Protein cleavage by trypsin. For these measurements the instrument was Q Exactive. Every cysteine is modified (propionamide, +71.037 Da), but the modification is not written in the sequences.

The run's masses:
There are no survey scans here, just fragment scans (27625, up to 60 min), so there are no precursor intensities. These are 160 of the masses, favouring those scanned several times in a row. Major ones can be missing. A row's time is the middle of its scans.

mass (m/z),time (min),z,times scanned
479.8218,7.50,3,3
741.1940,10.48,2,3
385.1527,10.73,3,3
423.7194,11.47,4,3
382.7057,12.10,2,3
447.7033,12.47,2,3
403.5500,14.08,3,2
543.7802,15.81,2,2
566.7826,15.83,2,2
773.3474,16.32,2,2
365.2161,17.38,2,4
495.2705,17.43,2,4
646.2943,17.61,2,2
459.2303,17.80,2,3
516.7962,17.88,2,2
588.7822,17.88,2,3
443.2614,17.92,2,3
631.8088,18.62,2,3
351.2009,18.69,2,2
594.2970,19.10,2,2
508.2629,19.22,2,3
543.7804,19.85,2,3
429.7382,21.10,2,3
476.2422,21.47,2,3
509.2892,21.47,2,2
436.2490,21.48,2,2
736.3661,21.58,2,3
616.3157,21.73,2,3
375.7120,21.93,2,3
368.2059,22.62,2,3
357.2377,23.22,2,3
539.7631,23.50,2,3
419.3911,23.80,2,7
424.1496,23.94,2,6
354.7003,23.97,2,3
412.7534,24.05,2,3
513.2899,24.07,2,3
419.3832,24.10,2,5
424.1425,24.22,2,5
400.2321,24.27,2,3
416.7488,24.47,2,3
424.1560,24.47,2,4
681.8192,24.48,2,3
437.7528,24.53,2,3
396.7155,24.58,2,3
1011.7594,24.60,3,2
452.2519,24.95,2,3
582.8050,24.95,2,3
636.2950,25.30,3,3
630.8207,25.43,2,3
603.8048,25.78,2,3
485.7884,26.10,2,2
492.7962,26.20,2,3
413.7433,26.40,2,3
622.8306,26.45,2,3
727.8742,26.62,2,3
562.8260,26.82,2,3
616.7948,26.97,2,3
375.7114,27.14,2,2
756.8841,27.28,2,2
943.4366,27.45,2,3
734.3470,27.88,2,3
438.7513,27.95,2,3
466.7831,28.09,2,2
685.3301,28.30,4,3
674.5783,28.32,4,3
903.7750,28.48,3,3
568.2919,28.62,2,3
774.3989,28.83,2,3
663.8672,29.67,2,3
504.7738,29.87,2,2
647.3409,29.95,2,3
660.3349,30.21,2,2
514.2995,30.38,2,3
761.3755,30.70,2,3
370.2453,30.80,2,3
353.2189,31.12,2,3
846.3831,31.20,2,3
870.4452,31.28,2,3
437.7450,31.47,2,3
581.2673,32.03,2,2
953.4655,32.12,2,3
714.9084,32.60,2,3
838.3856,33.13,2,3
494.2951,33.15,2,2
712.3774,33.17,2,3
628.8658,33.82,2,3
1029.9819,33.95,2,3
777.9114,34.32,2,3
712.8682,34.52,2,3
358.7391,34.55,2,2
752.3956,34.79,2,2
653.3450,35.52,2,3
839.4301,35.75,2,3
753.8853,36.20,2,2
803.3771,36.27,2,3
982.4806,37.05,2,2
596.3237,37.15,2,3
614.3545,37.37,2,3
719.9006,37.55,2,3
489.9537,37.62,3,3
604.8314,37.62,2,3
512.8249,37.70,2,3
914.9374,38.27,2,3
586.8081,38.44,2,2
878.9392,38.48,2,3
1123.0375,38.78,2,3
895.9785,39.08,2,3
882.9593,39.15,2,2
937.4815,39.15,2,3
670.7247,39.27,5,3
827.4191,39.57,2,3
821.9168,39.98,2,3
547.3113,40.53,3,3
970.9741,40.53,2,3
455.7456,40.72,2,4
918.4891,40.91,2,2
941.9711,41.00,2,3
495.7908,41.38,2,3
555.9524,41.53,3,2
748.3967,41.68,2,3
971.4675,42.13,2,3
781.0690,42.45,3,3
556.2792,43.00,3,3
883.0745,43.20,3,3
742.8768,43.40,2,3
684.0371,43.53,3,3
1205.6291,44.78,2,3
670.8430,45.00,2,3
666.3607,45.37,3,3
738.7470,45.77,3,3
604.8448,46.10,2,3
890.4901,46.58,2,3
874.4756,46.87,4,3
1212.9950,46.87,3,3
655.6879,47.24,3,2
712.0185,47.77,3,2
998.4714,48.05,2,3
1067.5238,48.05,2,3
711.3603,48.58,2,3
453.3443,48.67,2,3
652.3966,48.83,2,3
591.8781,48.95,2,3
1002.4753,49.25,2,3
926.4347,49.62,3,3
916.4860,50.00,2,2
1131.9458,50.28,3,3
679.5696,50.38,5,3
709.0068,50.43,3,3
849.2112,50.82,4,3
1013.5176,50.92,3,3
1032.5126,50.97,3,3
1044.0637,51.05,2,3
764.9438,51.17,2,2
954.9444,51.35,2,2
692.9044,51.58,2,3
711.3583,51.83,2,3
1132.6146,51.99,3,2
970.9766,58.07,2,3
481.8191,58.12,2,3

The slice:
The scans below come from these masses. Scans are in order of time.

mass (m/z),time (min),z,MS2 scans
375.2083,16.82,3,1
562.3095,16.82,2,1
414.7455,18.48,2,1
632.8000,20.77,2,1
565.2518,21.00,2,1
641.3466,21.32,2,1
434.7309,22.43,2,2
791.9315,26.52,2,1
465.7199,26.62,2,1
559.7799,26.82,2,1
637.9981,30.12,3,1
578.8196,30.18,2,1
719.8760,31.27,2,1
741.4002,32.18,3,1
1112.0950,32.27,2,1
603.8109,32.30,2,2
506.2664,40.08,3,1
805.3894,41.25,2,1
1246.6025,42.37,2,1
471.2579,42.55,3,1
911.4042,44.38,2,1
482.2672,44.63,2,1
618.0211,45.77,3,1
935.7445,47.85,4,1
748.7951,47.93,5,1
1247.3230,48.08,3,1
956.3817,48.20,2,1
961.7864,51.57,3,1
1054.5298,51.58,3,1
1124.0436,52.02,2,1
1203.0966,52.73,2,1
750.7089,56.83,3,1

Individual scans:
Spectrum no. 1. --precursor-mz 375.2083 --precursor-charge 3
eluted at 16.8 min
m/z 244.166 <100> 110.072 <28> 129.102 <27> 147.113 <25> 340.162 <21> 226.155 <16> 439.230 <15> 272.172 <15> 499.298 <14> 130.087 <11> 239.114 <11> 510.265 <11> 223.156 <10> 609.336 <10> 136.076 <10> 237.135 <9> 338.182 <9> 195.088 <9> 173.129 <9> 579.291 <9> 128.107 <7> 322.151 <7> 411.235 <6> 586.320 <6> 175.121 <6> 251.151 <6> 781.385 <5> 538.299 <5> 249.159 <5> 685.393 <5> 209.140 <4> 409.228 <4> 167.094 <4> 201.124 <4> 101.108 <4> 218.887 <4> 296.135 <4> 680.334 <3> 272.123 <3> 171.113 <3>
Best candidate: VTTHVAVGDPK
P(correct): 0.99
Ion assignments: imm. K (101.11), imm. H (110.07), y1-H2O (129.10), y1-NH3 (130.09), y1 (147.11), int(VA) (171.11), a2 (173.13), b2 (201.12), int(HV-CO) (209.14), y2-H2O (226.16), int(HV) (237.14), int(TH) (239.11), y2 (244.17), int(VGD) (272.12), int(TTH-H2O) (322.15), int(THV) (338.18), int(TTH) (340.16), a4 (411.24), b4 (439.23), b5 (538.30), y6 (586.32), b6 (609.34), y7 (685.39)

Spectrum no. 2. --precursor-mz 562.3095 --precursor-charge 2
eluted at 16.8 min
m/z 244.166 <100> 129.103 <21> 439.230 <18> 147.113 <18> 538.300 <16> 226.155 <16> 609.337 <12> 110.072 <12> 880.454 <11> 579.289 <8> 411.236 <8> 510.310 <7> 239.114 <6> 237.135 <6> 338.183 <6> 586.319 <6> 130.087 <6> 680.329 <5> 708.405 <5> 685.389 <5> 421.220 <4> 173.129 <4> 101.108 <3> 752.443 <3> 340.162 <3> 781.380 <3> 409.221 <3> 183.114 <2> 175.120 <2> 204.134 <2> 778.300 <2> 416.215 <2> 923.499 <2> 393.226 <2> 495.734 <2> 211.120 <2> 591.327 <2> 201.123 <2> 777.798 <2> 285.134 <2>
Same neutral mass as scan 1, at another charge and at about the same time. The peaks in common include scan 1's b2, b4, b5, b6, y1, y2, y6 and y7.
Best candidate: VTTHVAVGDPK
P(correct): 0.99
Ion assignments: imm. K (101.11), imm. H (110.07), y1-H2O (129.10), y1-NH3 (130.09), y1 (147.11), a2 (173.13), b2-H2O (183.11), b2 (201.12), int(TH-CO) (211.12), y2-H2O (226.16), int(HV) (237.14), int(TH) (239.11), y2 (244.17), int(THV) (338.18), int(TTH) (340.16), int(THVA) (409.22), a4 (411.24), y4 (416.22), b4-H2O (421.22), b4 (439.23), b5 (538.30), y6 (586.32), b6-H2O (591.33), b6 (609.34), y7 (685.39), b7 (708.41), b9 (880.45), y9 (923.50)

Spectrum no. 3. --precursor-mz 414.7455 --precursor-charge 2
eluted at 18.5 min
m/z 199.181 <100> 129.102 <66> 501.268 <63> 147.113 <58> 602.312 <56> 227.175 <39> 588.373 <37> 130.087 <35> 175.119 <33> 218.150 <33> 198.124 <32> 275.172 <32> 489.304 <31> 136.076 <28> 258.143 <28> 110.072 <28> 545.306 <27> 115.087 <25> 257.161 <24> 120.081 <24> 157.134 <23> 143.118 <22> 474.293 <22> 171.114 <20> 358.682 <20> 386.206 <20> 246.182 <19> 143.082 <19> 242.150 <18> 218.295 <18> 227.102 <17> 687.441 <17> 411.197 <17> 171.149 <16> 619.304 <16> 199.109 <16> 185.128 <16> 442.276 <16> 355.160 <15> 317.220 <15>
Best candidate: LLTPEQK
P(correct): 0.95
Ion assignments: y1-H2O (129.10), y1-NH3 (130.09), y1 (147.11), a2 (199.18), b2 (227.18), y2-H2O (257.16), y2-NH3 (258.14), y2 (275.17), int(PEQ) (355.16), y3-H2O (386.21), y4 (501.27), y5 (602.31)

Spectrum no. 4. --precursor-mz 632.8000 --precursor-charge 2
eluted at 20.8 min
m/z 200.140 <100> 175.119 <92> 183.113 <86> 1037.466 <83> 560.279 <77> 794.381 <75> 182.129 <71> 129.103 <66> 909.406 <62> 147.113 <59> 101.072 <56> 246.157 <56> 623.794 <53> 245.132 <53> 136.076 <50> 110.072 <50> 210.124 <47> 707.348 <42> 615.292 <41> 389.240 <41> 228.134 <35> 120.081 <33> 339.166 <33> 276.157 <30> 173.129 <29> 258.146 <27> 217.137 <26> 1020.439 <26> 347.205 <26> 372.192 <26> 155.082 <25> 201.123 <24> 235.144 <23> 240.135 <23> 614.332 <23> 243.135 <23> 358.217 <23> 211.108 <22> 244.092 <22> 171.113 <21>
Best candidate: QVQDSFGQEAR
P(correct): 0.99
Ion assignments: a1 (101.07), imm. F (120.08), y1 (175.12), a2 (200.14), b2-H2O (210.12), b2-NH3 (211.11), b2 (228.13), int(QD) (244.09), y2 (246.16), b3-NH3 (339.17), y5 (560.28), p-H2O^2+ (623.79), y6 (707.35), y7 (794.38), y8 (909.41), y9-NH3 (1020.44), y9 (1037.47)

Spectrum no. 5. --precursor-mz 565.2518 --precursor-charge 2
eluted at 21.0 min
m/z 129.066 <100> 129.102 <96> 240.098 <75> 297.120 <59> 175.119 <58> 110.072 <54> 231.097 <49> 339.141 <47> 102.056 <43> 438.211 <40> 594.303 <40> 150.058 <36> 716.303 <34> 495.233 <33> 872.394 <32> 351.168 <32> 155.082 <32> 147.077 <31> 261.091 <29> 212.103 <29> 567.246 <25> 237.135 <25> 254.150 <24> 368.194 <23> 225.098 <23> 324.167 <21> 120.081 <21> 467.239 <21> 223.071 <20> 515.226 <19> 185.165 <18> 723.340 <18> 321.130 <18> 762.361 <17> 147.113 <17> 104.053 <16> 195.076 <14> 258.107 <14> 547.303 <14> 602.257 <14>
Best candidate: EQGVNSHVEM
P(correct): 0.99
Ion assignments: a1 (102.06), imm. M (104.05), imm. H (110.07), y1 (150.06), b2-H2O (240.10), b2 (258.11), y2-H2O (261.09), b3-H2O (297.12), int(NSH-H2O) (321.13), int(SHV) (324.17), int(NSH) (339.14), int(VNSH) (438.21), y4 (515.23), y5 (602.26), y6 (716.30), y8 (872.39)

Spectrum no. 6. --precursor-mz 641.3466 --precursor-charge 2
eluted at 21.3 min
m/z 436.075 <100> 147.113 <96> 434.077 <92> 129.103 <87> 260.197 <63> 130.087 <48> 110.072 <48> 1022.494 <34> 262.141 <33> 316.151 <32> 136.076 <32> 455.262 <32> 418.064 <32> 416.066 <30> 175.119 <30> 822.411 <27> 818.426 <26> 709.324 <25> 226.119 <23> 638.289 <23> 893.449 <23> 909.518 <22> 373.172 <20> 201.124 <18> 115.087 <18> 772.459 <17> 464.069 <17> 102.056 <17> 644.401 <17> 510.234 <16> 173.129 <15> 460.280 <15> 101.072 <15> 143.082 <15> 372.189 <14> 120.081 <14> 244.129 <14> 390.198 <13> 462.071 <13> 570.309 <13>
Best candidate: unassigned

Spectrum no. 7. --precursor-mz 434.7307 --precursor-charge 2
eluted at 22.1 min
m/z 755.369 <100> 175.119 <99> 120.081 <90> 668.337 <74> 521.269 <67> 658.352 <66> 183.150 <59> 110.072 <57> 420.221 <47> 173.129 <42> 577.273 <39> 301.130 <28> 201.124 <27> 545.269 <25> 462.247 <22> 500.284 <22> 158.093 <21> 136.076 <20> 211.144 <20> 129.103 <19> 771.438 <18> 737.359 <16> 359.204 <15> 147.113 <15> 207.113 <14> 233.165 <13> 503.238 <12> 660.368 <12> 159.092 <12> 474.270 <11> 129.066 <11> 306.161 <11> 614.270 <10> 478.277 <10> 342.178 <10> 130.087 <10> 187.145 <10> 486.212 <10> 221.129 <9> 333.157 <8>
Best candidate: ISFTGSTR
P(correct): 0.99
Ion assignments: imm. F (120.08), y1-NH3 (158.09), a2 (173.13), y1 (175.12), b2 (201.12), y4 (420.22), y5 (521.27), y6 (668.34), y7-H2O (737.36), y7 (755.37)

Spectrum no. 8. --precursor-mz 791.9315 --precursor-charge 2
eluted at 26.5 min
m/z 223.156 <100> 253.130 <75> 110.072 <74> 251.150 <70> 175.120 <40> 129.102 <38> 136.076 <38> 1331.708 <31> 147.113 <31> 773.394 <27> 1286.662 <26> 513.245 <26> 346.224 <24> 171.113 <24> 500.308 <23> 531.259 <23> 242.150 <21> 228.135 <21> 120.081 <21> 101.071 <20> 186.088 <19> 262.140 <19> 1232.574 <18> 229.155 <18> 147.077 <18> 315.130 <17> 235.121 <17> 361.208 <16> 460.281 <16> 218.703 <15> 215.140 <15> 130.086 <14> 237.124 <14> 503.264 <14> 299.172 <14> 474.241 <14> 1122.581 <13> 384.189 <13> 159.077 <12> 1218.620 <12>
Best candidate: HIIEATGDSVVVVDK isolated at M+1
P(correct): 0.90
Ion assignments: imm. H (110.07), y1-H2O (129.10), y1-NH3 (130.09), y1 (147.11), a2 (223.16), b2 (251.15), y2 (262.14), b3-H2O (346.22), y3 (361.21), y4 (460.28), b11 (1122.58), y12 (1218.62), y13 (1331.71)

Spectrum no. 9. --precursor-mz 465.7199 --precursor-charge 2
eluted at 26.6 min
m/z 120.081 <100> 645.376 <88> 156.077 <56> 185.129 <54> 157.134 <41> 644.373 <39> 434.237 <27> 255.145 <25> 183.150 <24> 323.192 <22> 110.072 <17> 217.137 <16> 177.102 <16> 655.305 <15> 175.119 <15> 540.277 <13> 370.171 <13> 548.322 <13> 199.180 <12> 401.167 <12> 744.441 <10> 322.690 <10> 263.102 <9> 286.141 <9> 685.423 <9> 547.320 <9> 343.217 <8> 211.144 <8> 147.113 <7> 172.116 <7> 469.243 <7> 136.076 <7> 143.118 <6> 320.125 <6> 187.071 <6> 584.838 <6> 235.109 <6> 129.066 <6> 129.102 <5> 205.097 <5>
Best candidate: AGFDAVDVH
P(correct): 0.99
Ion assignments: imm. H (110.07), imm. F (120.08), b2 (129.07), y1 (156.08), y2 (255.15), int(DAV) (286.14), int(GFD) (320.13), y3 (370.17), int(DAVD) (401.17), y4 (469.24), y5 (540.28), y6 (655.31)

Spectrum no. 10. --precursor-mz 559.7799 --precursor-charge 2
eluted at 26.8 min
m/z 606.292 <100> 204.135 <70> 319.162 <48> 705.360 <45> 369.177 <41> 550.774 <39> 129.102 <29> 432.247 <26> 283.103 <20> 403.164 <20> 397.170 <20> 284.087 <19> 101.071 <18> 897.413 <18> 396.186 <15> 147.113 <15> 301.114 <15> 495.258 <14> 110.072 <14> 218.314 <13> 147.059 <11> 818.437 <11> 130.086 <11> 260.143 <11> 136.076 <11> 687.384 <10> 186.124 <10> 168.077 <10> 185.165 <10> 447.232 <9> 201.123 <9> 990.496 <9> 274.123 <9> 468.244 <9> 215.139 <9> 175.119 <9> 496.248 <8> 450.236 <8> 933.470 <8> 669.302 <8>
Best candidate: QGDLVCLDGK
P(correct): 0.99
Ion assignments: a1 (101.07), y1-H2O (129.10), y1-NH3 (130.09), y1 (147.11), b2-H2O (168.08), y2-H2O (186.12), y2 (204.14), int(VC) (274.12), b3-H2O (283.10), b3-NH3 (284.09), b3 (301.11), y3 (319.16), b4-H2O (396.19), b4-NH3 (397.17), int(CLD) (403.16), y4 (432.25), b5-H2O (495.26), p-H2O^2+ (550.77), y5 (606.29), b6-H2O (669.30), y6 (705.36), y7 (818.44), b8-H2O (897.41), y8 (933.47), y9 (990.50)

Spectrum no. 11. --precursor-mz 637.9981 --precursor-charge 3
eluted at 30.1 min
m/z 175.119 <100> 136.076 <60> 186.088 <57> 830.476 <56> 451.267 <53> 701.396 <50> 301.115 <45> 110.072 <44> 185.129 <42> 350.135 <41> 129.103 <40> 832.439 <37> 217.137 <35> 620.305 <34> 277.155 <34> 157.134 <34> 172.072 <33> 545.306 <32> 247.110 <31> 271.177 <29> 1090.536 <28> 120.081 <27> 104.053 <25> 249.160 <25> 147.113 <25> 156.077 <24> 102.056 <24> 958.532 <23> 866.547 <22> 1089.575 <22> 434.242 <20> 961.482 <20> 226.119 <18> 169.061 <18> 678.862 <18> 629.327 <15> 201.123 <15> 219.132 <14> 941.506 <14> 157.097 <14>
Best candidate: NGEVGVVDTTTNHALGSIK
P(correct): 0.90
Ion assignments: imm. E (102.06), imm. H (110.07), y1-H2O (129.10), y1 (147.11), b2 (172.07), b3 (301.12), y12^2+ (629.33), y13^2+ (678.86)

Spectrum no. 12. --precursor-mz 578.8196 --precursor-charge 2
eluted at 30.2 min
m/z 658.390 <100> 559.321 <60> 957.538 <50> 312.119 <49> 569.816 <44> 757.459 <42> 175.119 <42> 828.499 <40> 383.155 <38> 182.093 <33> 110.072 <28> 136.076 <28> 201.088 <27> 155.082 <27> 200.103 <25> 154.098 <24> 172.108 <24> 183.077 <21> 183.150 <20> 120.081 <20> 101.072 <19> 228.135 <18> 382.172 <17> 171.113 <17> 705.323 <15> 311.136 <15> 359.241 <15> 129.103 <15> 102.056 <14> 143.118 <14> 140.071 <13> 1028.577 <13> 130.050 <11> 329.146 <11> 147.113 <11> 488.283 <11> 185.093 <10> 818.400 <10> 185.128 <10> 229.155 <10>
Best candidate: QAEAVVAELAR
P(correct): 0.99
Ion assignments: a1 (101.07), imm. E (102.06), int(AV-CO) (143.12), int(AV) (171.11), a2 (172.11), y1 (175.12), b2-H2O (182.09), b2-NH3 (183.08), int(LA) (185.13), b2 (200.10), int(AE) (201.09), b3-H2O (311.14), b3-NH3 (312.12), b3 (329.15), y3 (359.24), b4-H2O (382.17), b4-NH3 (383.16), y4 (488.28), y5 (559.32), p-H2O^2+ (569.82), y6 (658.39), y7 (757.46), y8 (828.50), y9 (957.54), y10 (1028.58)

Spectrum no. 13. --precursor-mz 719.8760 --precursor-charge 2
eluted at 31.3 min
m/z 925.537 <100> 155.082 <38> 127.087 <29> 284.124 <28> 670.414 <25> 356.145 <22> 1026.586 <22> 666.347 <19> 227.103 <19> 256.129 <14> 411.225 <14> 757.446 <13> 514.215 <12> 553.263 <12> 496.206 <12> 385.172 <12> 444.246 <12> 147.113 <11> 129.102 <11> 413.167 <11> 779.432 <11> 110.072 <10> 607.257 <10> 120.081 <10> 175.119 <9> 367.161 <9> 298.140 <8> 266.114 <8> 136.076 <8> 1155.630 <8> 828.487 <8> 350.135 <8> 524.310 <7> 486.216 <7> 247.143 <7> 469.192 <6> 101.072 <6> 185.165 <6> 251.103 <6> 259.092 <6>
Best candidate: GPEETPASPAELIK
P(correct): 0.99
Ion assignments: a2 (127.09), y1-H2O (129.10), y1 (147.11), b2 (155.08), int(PE) (227.10), a3 (256.13), int(EE) (259.09), b3-H2O (266.11), b3 (284.12), int(PAE) (298.14), int(PEE) (356.15), a4 (385.17), int(PAEL) (411.23), b4 (413.17), b5-H2O (496.21), b5 (514.22), int(PAELI) (524.31), int(PASPAE) (553.26), y6 (670.41), y7 (757.45), y8 (828.49), y9 (925.54), y10 (1026.59), y11 (1155.63)

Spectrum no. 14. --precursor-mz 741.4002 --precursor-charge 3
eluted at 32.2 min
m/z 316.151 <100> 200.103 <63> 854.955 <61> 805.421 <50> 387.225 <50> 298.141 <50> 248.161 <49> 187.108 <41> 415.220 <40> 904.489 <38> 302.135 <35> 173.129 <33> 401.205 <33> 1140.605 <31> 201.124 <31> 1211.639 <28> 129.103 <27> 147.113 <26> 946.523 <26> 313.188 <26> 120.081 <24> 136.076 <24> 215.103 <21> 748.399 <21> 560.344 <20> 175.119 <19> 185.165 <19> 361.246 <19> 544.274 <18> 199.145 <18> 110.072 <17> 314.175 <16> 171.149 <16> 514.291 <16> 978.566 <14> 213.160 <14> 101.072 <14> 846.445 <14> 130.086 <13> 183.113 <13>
Best candidate: LSDVVVNGNLAGHSAEVAQITK
P(correct): 0.99
Ion assignments: imm. Q (101.07), imm. H (110.07), y1-H2O (129.10), y1-NH3 (130.09), y1 (147.11), int(VV-CO) (171.15), a2 (173.13), b2-H2O (183.11), int(DV-CO) (187.11), int(VV) (199.15), int(AQ) (200.10), b2 (201.12), int(DV) (215.10), y2 (248.16), b3-H2O (298.14), int(SDV) (302.14), int(VVN) (313.19), int(DVV) (314.18), b3 (316.15), y3 (361.25), a4 (387.23), int(SDVV) (401.21), b4 (415.22), b5 (514.29), y5 (560.34), y15^2+ (748.40), y16^2+ (805.42), y17-NH3^2+ (846.45), y17^2+ (854.96), y18^2+ (904.49), y9 (946.52), y11 (1140.61), y12 (1211.64)

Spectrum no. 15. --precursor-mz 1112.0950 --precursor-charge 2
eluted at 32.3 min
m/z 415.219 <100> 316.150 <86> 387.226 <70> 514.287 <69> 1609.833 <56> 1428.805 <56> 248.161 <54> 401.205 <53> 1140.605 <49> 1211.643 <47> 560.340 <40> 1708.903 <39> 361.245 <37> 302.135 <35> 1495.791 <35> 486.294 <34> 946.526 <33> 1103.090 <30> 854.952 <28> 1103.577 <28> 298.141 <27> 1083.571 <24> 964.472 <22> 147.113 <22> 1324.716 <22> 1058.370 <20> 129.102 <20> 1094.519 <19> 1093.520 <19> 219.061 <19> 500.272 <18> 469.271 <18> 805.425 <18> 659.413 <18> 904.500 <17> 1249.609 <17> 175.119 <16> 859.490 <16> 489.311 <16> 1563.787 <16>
Best candidate: LSDVVVNGNLAGHSAEVAQITK isolated at M+1
P(correct): 0.99
Ion assignments: y1-H2O (129.10), y1 (147.11), y2 (248.16), b3-H2O (298.14), int(SDV) (302.14), b3 (316.15), y3 (361.25), a4 (387.23), int(SDVV) (401.21), b4 (415.22), a5 (486.29), y4 (489.31), b5 (514.29), y5 (560.34), y6 (659.41), y16^2+ (805.43), y17^2+ (854.95), y8 (859.49), y18^2+ (904.50), y9 (946.53), y10 (1083.57), p-NH3^2+ (1103.09), y11 (1140.61), y12 (1211.64), y13 (1324.72), y15 (1495.79), b16 (1563.79), y16 (1609.83), y17 (1708.90)

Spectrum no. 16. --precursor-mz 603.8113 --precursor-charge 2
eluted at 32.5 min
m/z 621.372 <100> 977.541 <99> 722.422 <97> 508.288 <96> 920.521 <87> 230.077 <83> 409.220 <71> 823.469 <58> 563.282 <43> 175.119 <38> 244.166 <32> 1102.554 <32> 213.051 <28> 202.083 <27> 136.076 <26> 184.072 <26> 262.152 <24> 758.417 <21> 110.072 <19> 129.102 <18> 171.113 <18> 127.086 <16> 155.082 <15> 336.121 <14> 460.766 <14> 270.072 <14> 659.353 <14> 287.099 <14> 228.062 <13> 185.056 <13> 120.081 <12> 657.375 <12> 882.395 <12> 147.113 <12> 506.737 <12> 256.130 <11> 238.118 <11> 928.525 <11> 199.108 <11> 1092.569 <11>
Best candidate: NDGPTTLVFSR
P(correct): 0.99
Ion assignments: imm. F (120.08), int(GP-CO) (127.09), int(GP) (155.08), int(PT-CO) (171.11), y1 (175.12), int(PT) (199.11), a2 (202.08), b2-NH3 (213.05), b2 (230.08), int(GPT-H2O) (238.12), int(GPT) (256.13), y2 (262.15), b3-NH3 (270.07), b3 (287.10), y3 (409.22), y8^2+ (460.77), y4 (508.29), y5 (621.37), y6 (722.42), y7 (823.47), y8 (920.52), y9 (977.54), y10 (1092.57)

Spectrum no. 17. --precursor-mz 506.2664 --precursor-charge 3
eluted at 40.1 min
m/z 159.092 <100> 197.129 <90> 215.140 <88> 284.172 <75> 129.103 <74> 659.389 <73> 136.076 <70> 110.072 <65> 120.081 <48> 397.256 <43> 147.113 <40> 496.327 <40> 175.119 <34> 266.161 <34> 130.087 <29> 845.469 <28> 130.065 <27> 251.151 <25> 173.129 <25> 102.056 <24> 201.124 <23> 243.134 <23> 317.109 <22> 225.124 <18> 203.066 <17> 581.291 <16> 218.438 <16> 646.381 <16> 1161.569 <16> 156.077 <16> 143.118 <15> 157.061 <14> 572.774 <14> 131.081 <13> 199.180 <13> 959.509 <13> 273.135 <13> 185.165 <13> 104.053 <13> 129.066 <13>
Best candidate: ELLSDNWYVLHK
P(correct): 0.99
Ion assignments: a1 (102.06), imm. H (110.07), y1-H2O (129.10), y1-NH3 (130.09), imm. Y (136.08), y1 (147.11), imm. W (159.09), int(LS-CO) (173.13), int(LS) (201.12), int(SD) (203.07), a2 (215.14), b2-H2O (225.12), b2 (243.13), int(LH) (251.15), y2-H2O (266.16), y2 (284.17), int(SDN) (317.11), y3 (397.26), y4 (496.33), y9-NH3^2+ (572.77), y9^2+ (581.29), y5 (659.39), y6 (845.47), y7 (959.51), y9 (1161.57)

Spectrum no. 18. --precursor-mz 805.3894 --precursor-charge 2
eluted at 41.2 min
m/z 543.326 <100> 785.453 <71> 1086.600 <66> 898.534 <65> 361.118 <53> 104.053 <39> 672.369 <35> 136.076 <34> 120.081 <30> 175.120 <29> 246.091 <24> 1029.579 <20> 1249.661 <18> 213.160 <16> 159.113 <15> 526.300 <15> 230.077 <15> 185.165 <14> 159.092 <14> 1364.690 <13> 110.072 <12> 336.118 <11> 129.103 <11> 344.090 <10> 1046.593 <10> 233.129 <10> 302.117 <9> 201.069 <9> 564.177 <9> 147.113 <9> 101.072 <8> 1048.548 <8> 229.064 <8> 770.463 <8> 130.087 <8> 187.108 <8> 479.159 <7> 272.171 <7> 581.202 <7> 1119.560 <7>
Best candidate: MNDYGMIIEPGTLR
P(correct): 0.99
Ion assignments: imm. M (104.05), imm. Y (136.08), y1 (175.12), b2-NH3 (229.06), int(ND) (230.08), b2 (246.09), int(DYG) (336.12), b3-NH3 (344.09), b3 (361.12), y5-NH3 (526.30), y5 (543.33), b5-NH3 (564.18), b5 (581.20), y6 (672.37), y7 (785.45), y8 (898.53), y9 (1029.58), y10 (1086.60), y11 (1249.66), y12 (1364.69)

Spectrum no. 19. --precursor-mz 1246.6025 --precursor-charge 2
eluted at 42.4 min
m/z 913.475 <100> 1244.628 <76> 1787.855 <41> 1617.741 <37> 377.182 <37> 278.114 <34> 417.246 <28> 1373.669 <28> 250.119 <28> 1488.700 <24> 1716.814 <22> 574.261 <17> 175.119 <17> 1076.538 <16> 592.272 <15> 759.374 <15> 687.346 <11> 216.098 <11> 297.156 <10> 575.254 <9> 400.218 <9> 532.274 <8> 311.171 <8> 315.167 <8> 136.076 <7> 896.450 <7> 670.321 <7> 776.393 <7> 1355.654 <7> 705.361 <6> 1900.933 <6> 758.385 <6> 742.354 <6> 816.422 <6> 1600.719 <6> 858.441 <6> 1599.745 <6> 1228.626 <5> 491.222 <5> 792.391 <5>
Best candidate: NYVNTIAVEDEPAYPGNLDLER
P(correct): 0.99
Ion assignments: imm. Y (136.08), y1 (175.12), int(NT) (216.10), a2 (250.12), b2 (278.11), int(VNT-H2O) (297.16), int(VNT) (315.17), b3 (377.18), y3-NH3 (400.22), y3 (417.25), b4 (491.22), y4 (532.27), b5-H2O (574.26), b5 (592.27), y12^2+ (687.35), b6 (705.36), b7-H2O (758.39), b7-NH3 (759.37), b7 (776.39), y7 (816.42), b8-NH3 (858.44), y8-NH3 (896.45), y8 (913.48), y9 (1076.54), y11 (1244.63), y12-H2O (1355.65), y12 (1373.67), y13 (1488.70), y14-NH3 (1600.72), y14 (1617.74), y15 (1716.81), y16 (1787.86), y17 (1900.93)

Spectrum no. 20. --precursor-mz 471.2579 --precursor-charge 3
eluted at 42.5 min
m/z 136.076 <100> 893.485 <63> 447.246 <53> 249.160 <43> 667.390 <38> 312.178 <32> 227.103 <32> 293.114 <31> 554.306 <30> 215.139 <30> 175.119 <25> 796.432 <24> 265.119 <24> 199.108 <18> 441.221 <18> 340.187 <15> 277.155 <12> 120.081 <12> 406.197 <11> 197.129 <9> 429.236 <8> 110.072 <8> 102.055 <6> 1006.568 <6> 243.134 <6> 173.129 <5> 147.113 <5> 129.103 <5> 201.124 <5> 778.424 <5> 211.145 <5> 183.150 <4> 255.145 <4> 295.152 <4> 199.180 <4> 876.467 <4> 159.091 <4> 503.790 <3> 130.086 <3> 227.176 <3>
Best candidate: LYELPELLEHR
P(correct): 0.99
Ion assignments: imm. E (102.06), imm. H (110.07), imm. Y (136.08), y1 (175.12), int(LP-CO) (183.15), int(PE-CO) (199.11), int(LL-CO) (199.18), int(LP) (211.15), int(EL-CO) (215.14), int(PE) (227.10), int(LL) (227.18), int(EL) (243.13), a2 (249.16), int(YE-CO) (265.12), b2 (277.16), int(YE) (293.11), y2-NH3 (295.15), y2 (312.18), int(ELP) (340.19), b3 (406.20), y3 (441.22), y7^2+ (447.25), y8^2+ (503.79), y4 (554.31), y5 (667.39), y6-H2O (778.42), y6 (796.43), y7-NH3 (876.47), y7 (893.49), y8 (1006.57)

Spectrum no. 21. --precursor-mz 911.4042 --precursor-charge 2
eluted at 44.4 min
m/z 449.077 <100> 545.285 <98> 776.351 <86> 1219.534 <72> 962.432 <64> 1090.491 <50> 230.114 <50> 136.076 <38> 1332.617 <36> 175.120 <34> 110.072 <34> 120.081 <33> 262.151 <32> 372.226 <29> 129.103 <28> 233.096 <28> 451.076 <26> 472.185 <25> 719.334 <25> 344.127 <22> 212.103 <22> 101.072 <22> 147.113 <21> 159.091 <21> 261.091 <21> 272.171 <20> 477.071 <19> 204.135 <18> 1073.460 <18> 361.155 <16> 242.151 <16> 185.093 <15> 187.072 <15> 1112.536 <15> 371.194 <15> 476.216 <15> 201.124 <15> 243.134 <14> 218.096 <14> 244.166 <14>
Best candidate: EMTQLEQWGCPWSR
P(correct): 0.99
Ion assignments: imm. Q (101.07), imm. W (159.09), y1 (175.12), int(TQ-H2O) (212.10), int(TQ) (230.11), a2 (233.10), int(QL) (242.15), int(LE) (243.13), b2 (261.09), y2 (262.15), b3-H2O (344.13), int(MTQ) (361.16), int(QLE) (371.19), b4-H2O (472.19), y4 (545.29), y5 (719.33), y6 (776.35), y7 (962.43), y8-NH3 (1073.46), y8 (1090.49), y9 (1219.53), y10 (1332.62)

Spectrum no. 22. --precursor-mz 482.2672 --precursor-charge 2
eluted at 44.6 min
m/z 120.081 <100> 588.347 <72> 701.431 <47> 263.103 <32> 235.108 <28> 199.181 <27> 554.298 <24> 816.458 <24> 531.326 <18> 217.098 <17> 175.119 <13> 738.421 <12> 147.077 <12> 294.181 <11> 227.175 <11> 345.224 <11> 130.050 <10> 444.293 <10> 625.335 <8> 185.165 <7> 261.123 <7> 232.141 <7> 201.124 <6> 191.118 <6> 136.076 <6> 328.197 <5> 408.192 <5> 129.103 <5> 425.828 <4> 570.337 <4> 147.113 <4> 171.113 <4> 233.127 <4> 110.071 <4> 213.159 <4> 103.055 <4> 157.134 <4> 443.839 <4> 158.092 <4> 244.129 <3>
Best candidate: FDLGSVLGR
P(correct): 0.99
Ion assignments: imm. F (120.08), y1-NH3 (158.09), int(LG) (171.11), y1 (175.12), int(VL-CO) (185.17), int(VL) (213.16), y2 (232.14), a2 (235.11), int(GSV) (244.13), b2 (263.10), y3-NH3 (328.20), y3 (345.22), y4 (444.29), y5 (531.33), y6-H2O (570.34), y6 (588.35), y7 (701.43), y8 (816.46)

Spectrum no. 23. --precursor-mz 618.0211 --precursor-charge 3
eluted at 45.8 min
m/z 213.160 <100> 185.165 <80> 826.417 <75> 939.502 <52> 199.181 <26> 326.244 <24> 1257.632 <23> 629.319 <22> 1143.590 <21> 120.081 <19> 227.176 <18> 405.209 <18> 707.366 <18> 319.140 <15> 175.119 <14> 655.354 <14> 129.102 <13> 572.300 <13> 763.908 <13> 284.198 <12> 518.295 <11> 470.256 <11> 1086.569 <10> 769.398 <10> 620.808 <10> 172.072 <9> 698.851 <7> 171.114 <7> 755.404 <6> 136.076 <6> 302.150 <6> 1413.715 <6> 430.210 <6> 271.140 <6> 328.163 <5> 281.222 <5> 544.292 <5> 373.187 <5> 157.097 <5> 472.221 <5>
Best candidate: VLILGVNGFIGNHLTER
P(correct): 0.99
Ion assignments: imm. F (120.08), int(GV-CO) (129.10), int(GV) (157.10), int(LG) (171.11), int(NG) (172.07), y1 (175.12), a2 (185.17), int(LI-CO) (199.18), b2 (213.16), int(LI) (227.18), int(GVN) (271.14), int(ILG) (284.20), int(NGF) (319.14), b3 (326.24), int(GVNG) (328.16), y3 (405.21), y8^2+ (470.26), y4 (518.30), y10^2+ (572.30), y11-NH3^2+ (620.81), y11^2+ (629.32), y5 (655.35), y13-NH3^2+ (698.85), y13^2+ (707.37), y14^2+ (763.91), y6 (769.40), y7 (826.42), y8 (939.50), y9 (1086.57), y10 (1143.59), y11 (1257.63), y13 (1413.72)

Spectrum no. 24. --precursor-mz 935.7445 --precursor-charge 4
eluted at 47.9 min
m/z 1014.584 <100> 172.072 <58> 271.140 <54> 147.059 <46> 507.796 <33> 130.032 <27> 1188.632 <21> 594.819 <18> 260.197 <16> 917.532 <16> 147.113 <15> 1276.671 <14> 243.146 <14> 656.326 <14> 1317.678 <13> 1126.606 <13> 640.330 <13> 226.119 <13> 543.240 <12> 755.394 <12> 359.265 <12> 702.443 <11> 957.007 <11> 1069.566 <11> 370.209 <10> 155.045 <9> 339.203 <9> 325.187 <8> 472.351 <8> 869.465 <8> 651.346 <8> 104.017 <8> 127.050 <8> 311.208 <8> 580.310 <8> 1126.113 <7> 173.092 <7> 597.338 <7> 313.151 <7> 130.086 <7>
Best candidate: GNVVNLALGFSHPIDHQLPAGITAECPSQTEIVLK
P(correct): 0.90
Ion assignments: y1-NH3 (130.09), y1 (147.11), b2-NH3 (155.05), b2 (172.07), int(TA) (173.09), int(PAG) (226.12), a3 (243.15), y2 (260.20), b3 (271.14), int(PSQ) (313.15), int(QLP) (339.20), y3 (359.27), b4 (370.21), y4 (472.35), y9^2+ (507.80), int(PSQTE) (543.24), b6-NH3 (580.31), y10^2+ (594.82), b6 (597.34), b7-NH3 (651.35), int(PSQTEI) (656.33), y6 (702.44), y8 (917.53), b18^2+ (957.01), y9 (1014.58), b21^2+ (1069.57), b22^2+ (1126.11), b22^2+ 13C (1126.61), y10 (1188.63), b25^2+ (1276.67), y11 (1317.68)

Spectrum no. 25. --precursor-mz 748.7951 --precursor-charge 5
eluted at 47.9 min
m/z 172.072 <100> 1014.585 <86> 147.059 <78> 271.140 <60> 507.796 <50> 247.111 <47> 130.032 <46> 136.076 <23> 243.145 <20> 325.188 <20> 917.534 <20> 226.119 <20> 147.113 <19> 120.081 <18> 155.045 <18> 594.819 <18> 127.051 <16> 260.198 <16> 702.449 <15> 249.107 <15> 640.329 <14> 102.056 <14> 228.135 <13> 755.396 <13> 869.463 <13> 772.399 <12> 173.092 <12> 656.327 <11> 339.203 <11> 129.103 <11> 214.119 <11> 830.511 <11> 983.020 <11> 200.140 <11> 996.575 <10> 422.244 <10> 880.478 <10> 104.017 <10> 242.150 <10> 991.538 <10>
Same neutral mass as scan 24, in a different charge state and at about the same time. Shared peaks include scan 24's b2, b3, y1, y2, y8, y9, y9^2+ and y10^2+.
Best candidate: GNVVNLALGFSHPIDHQLPAGITAECPSQTEIVLK
P(correct): 0.90
Ion assignments: imm. E (102.06), imm. F (120.08), y1-H2O (129.10), y1 (147.11), b2-NH3 (155.05), b2 (172.07), int(TA) (173.09), int(NL-CO) (200.14), int(NV) (214.12), int(PAG) (226.12), int(NL) (228.14), int(QL) (242.15), a3 (243.15), y2 (260.20), b3 (271.14), int(QLP) (339.20), y9^2+ (507.80), y10^2+ (594.82), int(PSQTEI) (656.33), y8 (917.53), y9-H2O (996.58), y9 (1014.59)

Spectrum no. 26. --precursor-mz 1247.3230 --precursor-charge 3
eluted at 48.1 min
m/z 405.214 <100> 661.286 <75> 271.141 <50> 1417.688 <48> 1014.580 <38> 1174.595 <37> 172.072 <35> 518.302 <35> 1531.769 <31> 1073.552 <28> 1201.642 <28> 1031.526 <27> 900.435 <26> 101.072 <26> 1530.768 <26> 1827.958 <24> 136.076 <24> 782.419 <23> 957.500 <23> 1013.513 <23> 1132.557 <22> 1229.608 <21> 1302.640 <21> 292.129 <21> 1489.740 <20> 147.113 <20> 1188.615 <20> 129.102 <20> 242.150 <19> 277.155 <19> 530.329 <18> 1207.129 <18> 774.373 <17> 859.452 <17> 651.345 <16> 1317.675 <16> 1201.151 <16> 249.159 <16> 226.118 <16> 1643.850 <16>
The same neutral mass as scan 24, at another charge and at about the same time. Recurring here: that scan's b2, b3, y1, y9, y10 and y11.
Best candidate: GNVVNLALGFSHPIDHQLPAGITAECPSQTEIVLK
P(correct): 0.60
Ion assignments: imm. Q (101.07), y1-H2O (129.10), y1 (147.11), b2 (172.07), int(PAG) (226.12), int(ALG) (242.15), b3 (271.14), int(GFS) (292.13), int(LGFS) (405.21), b7-NH3 (651.35), y9 (1014.58), y10 (1188.62), y11 (1317.68), y13 (1489.74), y17 (1827.96)

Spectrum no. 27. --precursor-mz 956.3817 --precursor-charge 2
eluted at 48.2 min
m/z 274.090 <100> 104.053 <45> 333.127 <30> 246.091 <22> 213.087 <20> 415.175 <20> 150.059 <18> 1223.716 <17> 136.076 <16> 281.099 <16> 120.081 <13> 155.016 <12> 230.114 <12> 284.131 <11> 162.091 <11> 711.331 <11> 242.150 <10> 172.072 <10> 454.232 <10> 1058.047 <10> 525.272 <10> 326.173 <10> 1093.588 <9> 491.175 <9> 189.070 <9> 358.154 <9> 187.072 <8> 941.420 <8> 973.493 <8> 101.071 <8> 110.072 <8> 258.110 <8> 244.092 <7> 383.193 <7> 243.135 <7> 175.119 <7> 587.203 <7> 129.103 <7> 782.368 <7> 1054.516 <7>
Best candidate: ADAPDLGAAGGMGGMGGMGGMM
P(correct): 0.90
Ion assignments: imm. M (104.05), y1 (150.06), b2 (187.07), a3 (230.11), int(LGA) (242.15), int(GGM) (246.09), b3 (258.11), y2 (281.10), int(PDL) (326.17), int(PDLG) (383.19), int(PDLGA) (454.23), b8 (711.33), b9 (782.37)

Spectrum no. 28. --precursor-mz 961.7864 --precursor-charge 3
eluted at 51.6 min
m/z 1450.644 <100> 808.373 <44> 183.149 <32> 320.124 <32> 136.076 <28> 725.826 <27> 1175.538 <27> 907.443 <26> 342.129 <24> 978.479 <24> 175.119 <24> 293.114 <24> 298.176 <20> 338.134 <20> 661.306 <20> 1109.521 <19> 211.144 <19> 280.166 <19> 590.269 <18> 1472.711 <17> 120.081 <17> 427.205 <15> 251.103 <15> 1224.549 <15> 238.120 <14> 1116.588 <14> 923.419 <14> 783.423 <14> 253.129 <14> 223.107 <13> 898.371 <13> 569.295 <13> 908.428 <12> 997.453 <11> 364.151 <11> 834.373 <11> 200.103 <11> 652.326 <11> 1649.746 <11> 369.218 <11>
Best candidate: GTPLSAAETLYEAQPEDMAVFAYHDR isolated at M+1
P(correct): 0.90
Ion assignments: imm. F (120.08), imm. Y (136.08), y1 (175.12), int(PL-CO) (183.15), int(AQ) (200.10), int(PL) (211.14), b3-H2O (238.12), int(PLS-H2O) (280.17), int(YE) (293.11), int(PLS) (298.18), int(PED) (342.13), int(YEA) (364.15), b4 (369.22), y3 (427.21), int(PLSAAE) (569.30), y4 (590.27), y5 (661.31), y12^2+ (725.83), y6 (808.37), y7 (907.44), y8 (978.48), y9 (1109.52), y10 (1224.55), y12 (1450.64), y14 (1649.75)

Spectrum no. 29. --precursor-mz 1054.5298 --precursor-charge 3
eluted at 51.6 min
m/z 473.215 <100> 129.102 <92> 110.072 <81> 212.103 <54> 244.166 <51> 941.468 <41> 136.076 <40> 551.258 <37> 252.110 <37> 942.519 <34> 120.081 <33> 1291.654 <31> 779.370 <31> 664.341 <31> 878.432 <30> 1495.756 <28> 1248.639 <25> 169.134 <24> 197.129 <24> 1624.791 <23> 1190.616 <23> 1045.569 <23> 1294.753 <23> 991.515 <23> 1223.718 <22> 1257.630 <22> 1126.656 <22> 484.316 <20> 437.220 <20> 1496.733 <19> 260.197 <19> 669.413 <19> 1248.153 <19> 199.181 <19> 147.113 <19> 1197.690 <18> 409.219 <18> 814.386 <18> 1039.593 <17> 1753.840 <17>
Best candidate: AAAEQTSGVNAAMAYGTDGPVAALGLQTLADPK isolated at M+2
P(correct): 0.55
Ion assignments: y1-H2O (129.10), imm. Y (136.08), y1 (147.11), y2 (244.17), y9 (942.52), y11 (1126.66), y12 (1197.69)

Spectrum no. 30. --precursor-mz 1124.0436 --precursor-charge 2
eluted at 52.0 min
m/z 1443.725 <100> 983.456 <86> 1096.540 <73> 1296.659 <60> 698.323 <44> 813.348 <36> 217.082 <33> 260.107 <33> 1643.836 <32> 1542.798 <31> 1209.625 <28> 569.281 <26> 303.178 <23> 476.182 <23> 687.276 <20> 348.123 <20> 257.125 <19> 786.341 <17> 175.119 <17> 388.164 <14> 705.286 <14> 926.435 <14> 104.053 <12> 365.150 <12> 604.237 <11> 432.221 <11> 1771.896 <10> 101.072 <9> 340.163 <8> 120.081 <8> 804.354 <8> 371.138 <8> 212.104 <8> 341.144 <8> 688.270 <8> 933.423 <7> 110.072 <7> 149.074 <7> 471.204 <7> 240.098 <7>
Best candidate: SEMQQTVFSILGIDEHEQR
P(correct): 0.99
Ion assignments: imm. Q (101.07), imm. M (104.05), imm. H (110.07), imm. F (120.08), y1 (175.12), b2 (217.08), int(QQ) (257.13), int(MQ) (260.11), y2 (303.18), b3 (348.12), int(MQQ) (388.16), y3 (432.22), b4 (476.18), y4 (569.28), b5 (604.24), b6-H2O (687.28), y5 (698.32), b6 (705.29), b7-H2O (786.34), b7 (804.35), y6 (813.35), y7 (926.44), b8-H2O (933.42), y8 (983.46), y9 (1096.54), y10 (1209.63), y11 (1296.66), y12 (1443.73), y13 (1542.80), y14 (1643.84), y15 (1771.90)

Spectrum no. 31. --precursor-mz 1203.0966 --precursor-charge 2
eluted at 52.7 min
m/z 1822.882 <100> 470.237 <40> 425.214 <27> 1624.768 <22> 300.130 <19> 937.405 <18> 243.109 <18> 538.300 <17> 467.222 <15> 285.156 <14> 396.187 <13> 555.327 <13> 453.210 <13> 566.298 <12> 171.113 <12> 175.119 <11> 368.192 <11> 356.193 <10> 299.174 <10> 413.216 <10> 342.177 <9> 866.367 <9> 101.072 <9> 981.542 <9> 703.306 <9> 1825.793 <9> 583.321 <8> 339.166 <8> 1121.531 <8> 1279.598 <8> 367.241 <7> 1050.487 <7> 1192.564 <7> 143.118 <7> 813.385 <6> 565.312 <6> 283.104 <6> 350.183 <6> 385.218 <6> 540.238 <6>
Best candidate: AVQNGIPTPTFSAAIAYYDSYR
P(correct): 0.99
Ion assignments: imm. Q (101.07), a2 (143.12), b2 (171.11), y1 (175.12), int(QN) (243.11), int(NGI) (285.16), b3 (299.17), int(QNG) (300.13), int(VQN) (342.18), a4 (385.22), b4-NH3 (396.19), b4 (413.22), y3 (425.21), b5-NH3 (453.21), b5 (470.24), y4 (540.24), a6 (555.33), b6-H2O (565.31), b6-NH3 (566.30), b6 (583.32), y5 (703.31), y6 (866.37), y7 (937.41), y8 (1050.49), y9 (1121.53), y10 (1192.56), y11 (1279.60), y14 (1624.77), y16 (1822.88)

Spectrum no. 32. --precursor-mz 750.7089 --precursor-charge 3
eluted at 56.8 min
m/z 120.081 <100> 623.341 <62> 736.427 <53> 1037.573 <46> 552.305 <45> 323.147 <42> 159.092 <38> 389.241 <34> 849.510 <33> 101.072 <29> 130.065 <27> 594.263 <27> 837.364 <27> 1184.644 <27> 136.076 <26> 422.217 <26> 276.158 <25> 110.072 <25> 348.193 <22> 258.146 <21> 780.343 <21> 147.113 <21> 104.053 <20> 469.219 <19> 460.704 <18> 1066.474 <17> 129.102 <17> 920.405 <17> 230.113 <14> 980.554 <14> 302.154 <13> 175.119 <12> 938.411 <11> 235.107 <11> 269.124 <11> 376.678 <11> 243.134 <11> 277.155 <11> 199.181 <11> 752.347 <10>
Best candidate: ANHVGDWGTQFGMLIAYLEK
P(correct): 0.99
Ion assignments: imm. Q (101.07), imm. M (104.05), imm. H (110.07), imm. F (120.08), y1-H2O (129.10), imm. Y (136.08), y1 (147.11), imm. W (159.09), int(TQ) (230.11), int(AY) (235.11), int(LE) (243.13), y2-H2O (258.15), y2 (276.16), int(YL) (277.16), int(GML) (302.15), b3 (323.15), int(IAY) (348.19), y3 (389.24), b4 (422.22), b9-H2O^2+ (460.70), y4 (552.31), b6 (594.26), y5 (623.34), y6 (736.43), a7 (752.35), b7 (780.34), b8 (837.36), y7 (849.51), b9-H2O (920.41), b9 (938.41), y8 (980.55), y9 (1037.57), b10 (1066.47), y10 (1184.64)

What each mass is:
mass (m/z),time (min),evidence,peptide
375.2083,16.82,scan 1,VTTHVAVGDPK
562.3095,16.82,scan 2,VTTHVAVGDPK
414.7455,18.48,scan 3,LLTPEQK
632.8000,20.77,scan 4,QVQDSFGQEAR
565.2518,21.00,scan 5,EQGVNSHVEM
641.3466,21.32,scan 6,unknown
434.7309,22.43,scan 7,ISFTGSTR
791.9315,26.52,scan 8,HIIEATGDSVVVVDK isolated at M+1
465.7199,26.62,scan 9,AGFDAVDVH
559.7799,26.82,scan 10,QGDLVCLDGK
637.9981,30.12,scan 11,NGEVGVVDTTTNHALGSIK
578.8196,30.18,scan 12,QAEAVVAELAR
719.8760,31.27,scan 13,GPEETPASPAELIK
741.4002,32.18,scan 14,LSDVVVNGNLAGHSAEVAQITK
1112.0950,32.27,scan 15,LSDVVVNGNLAGHSAEVAQITK isolated at M+1
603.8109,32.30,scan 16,NDGPTTLVFSR
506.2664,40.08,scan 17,ELLSDNWYVLHK
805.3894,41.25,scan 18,MNDYGMIIEPGTLR
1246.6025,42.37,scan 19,NYVNTIAVEDEPAYPGNLDLER
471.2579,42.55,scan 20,LYELPELLEHR
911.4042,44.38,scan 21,EMTQLEQWGCPWSR
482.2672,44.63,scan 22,FDLGSVLGR
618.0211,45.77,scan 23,VLILGVNGFIGNHLTER
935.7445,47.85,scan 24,GNVVNLALGFSHPIDHQLPAGITAECPSQTEIVLK
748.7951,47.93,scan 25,GNVVNLALGFSHPIDHQLPAGITAECPSQTEIVLK
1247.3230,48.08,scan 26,GNVVNLALGFSHPIDHQLPAGITAECPSQTEIVLK (uncertain)
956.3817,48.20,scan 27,ADAPDLGAAGGMGGMGGMGGMM
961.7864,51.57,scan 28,GTPLSAAETLYEAQPEDMAVFAYHDR isolated at M+1
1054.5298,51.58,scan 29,AAAEQTSGVNAAMAYGTDGPVAALGLQTLADPK isolated at M+2 (uncertain)
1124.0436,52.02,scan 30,SEMQQTVFSILGIDEHEQR
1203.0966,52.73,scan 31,AVQNGIPTPTFSAAIAYYDSYR
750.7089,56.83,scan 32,ANHVGDWGTQFGMLIAYLEK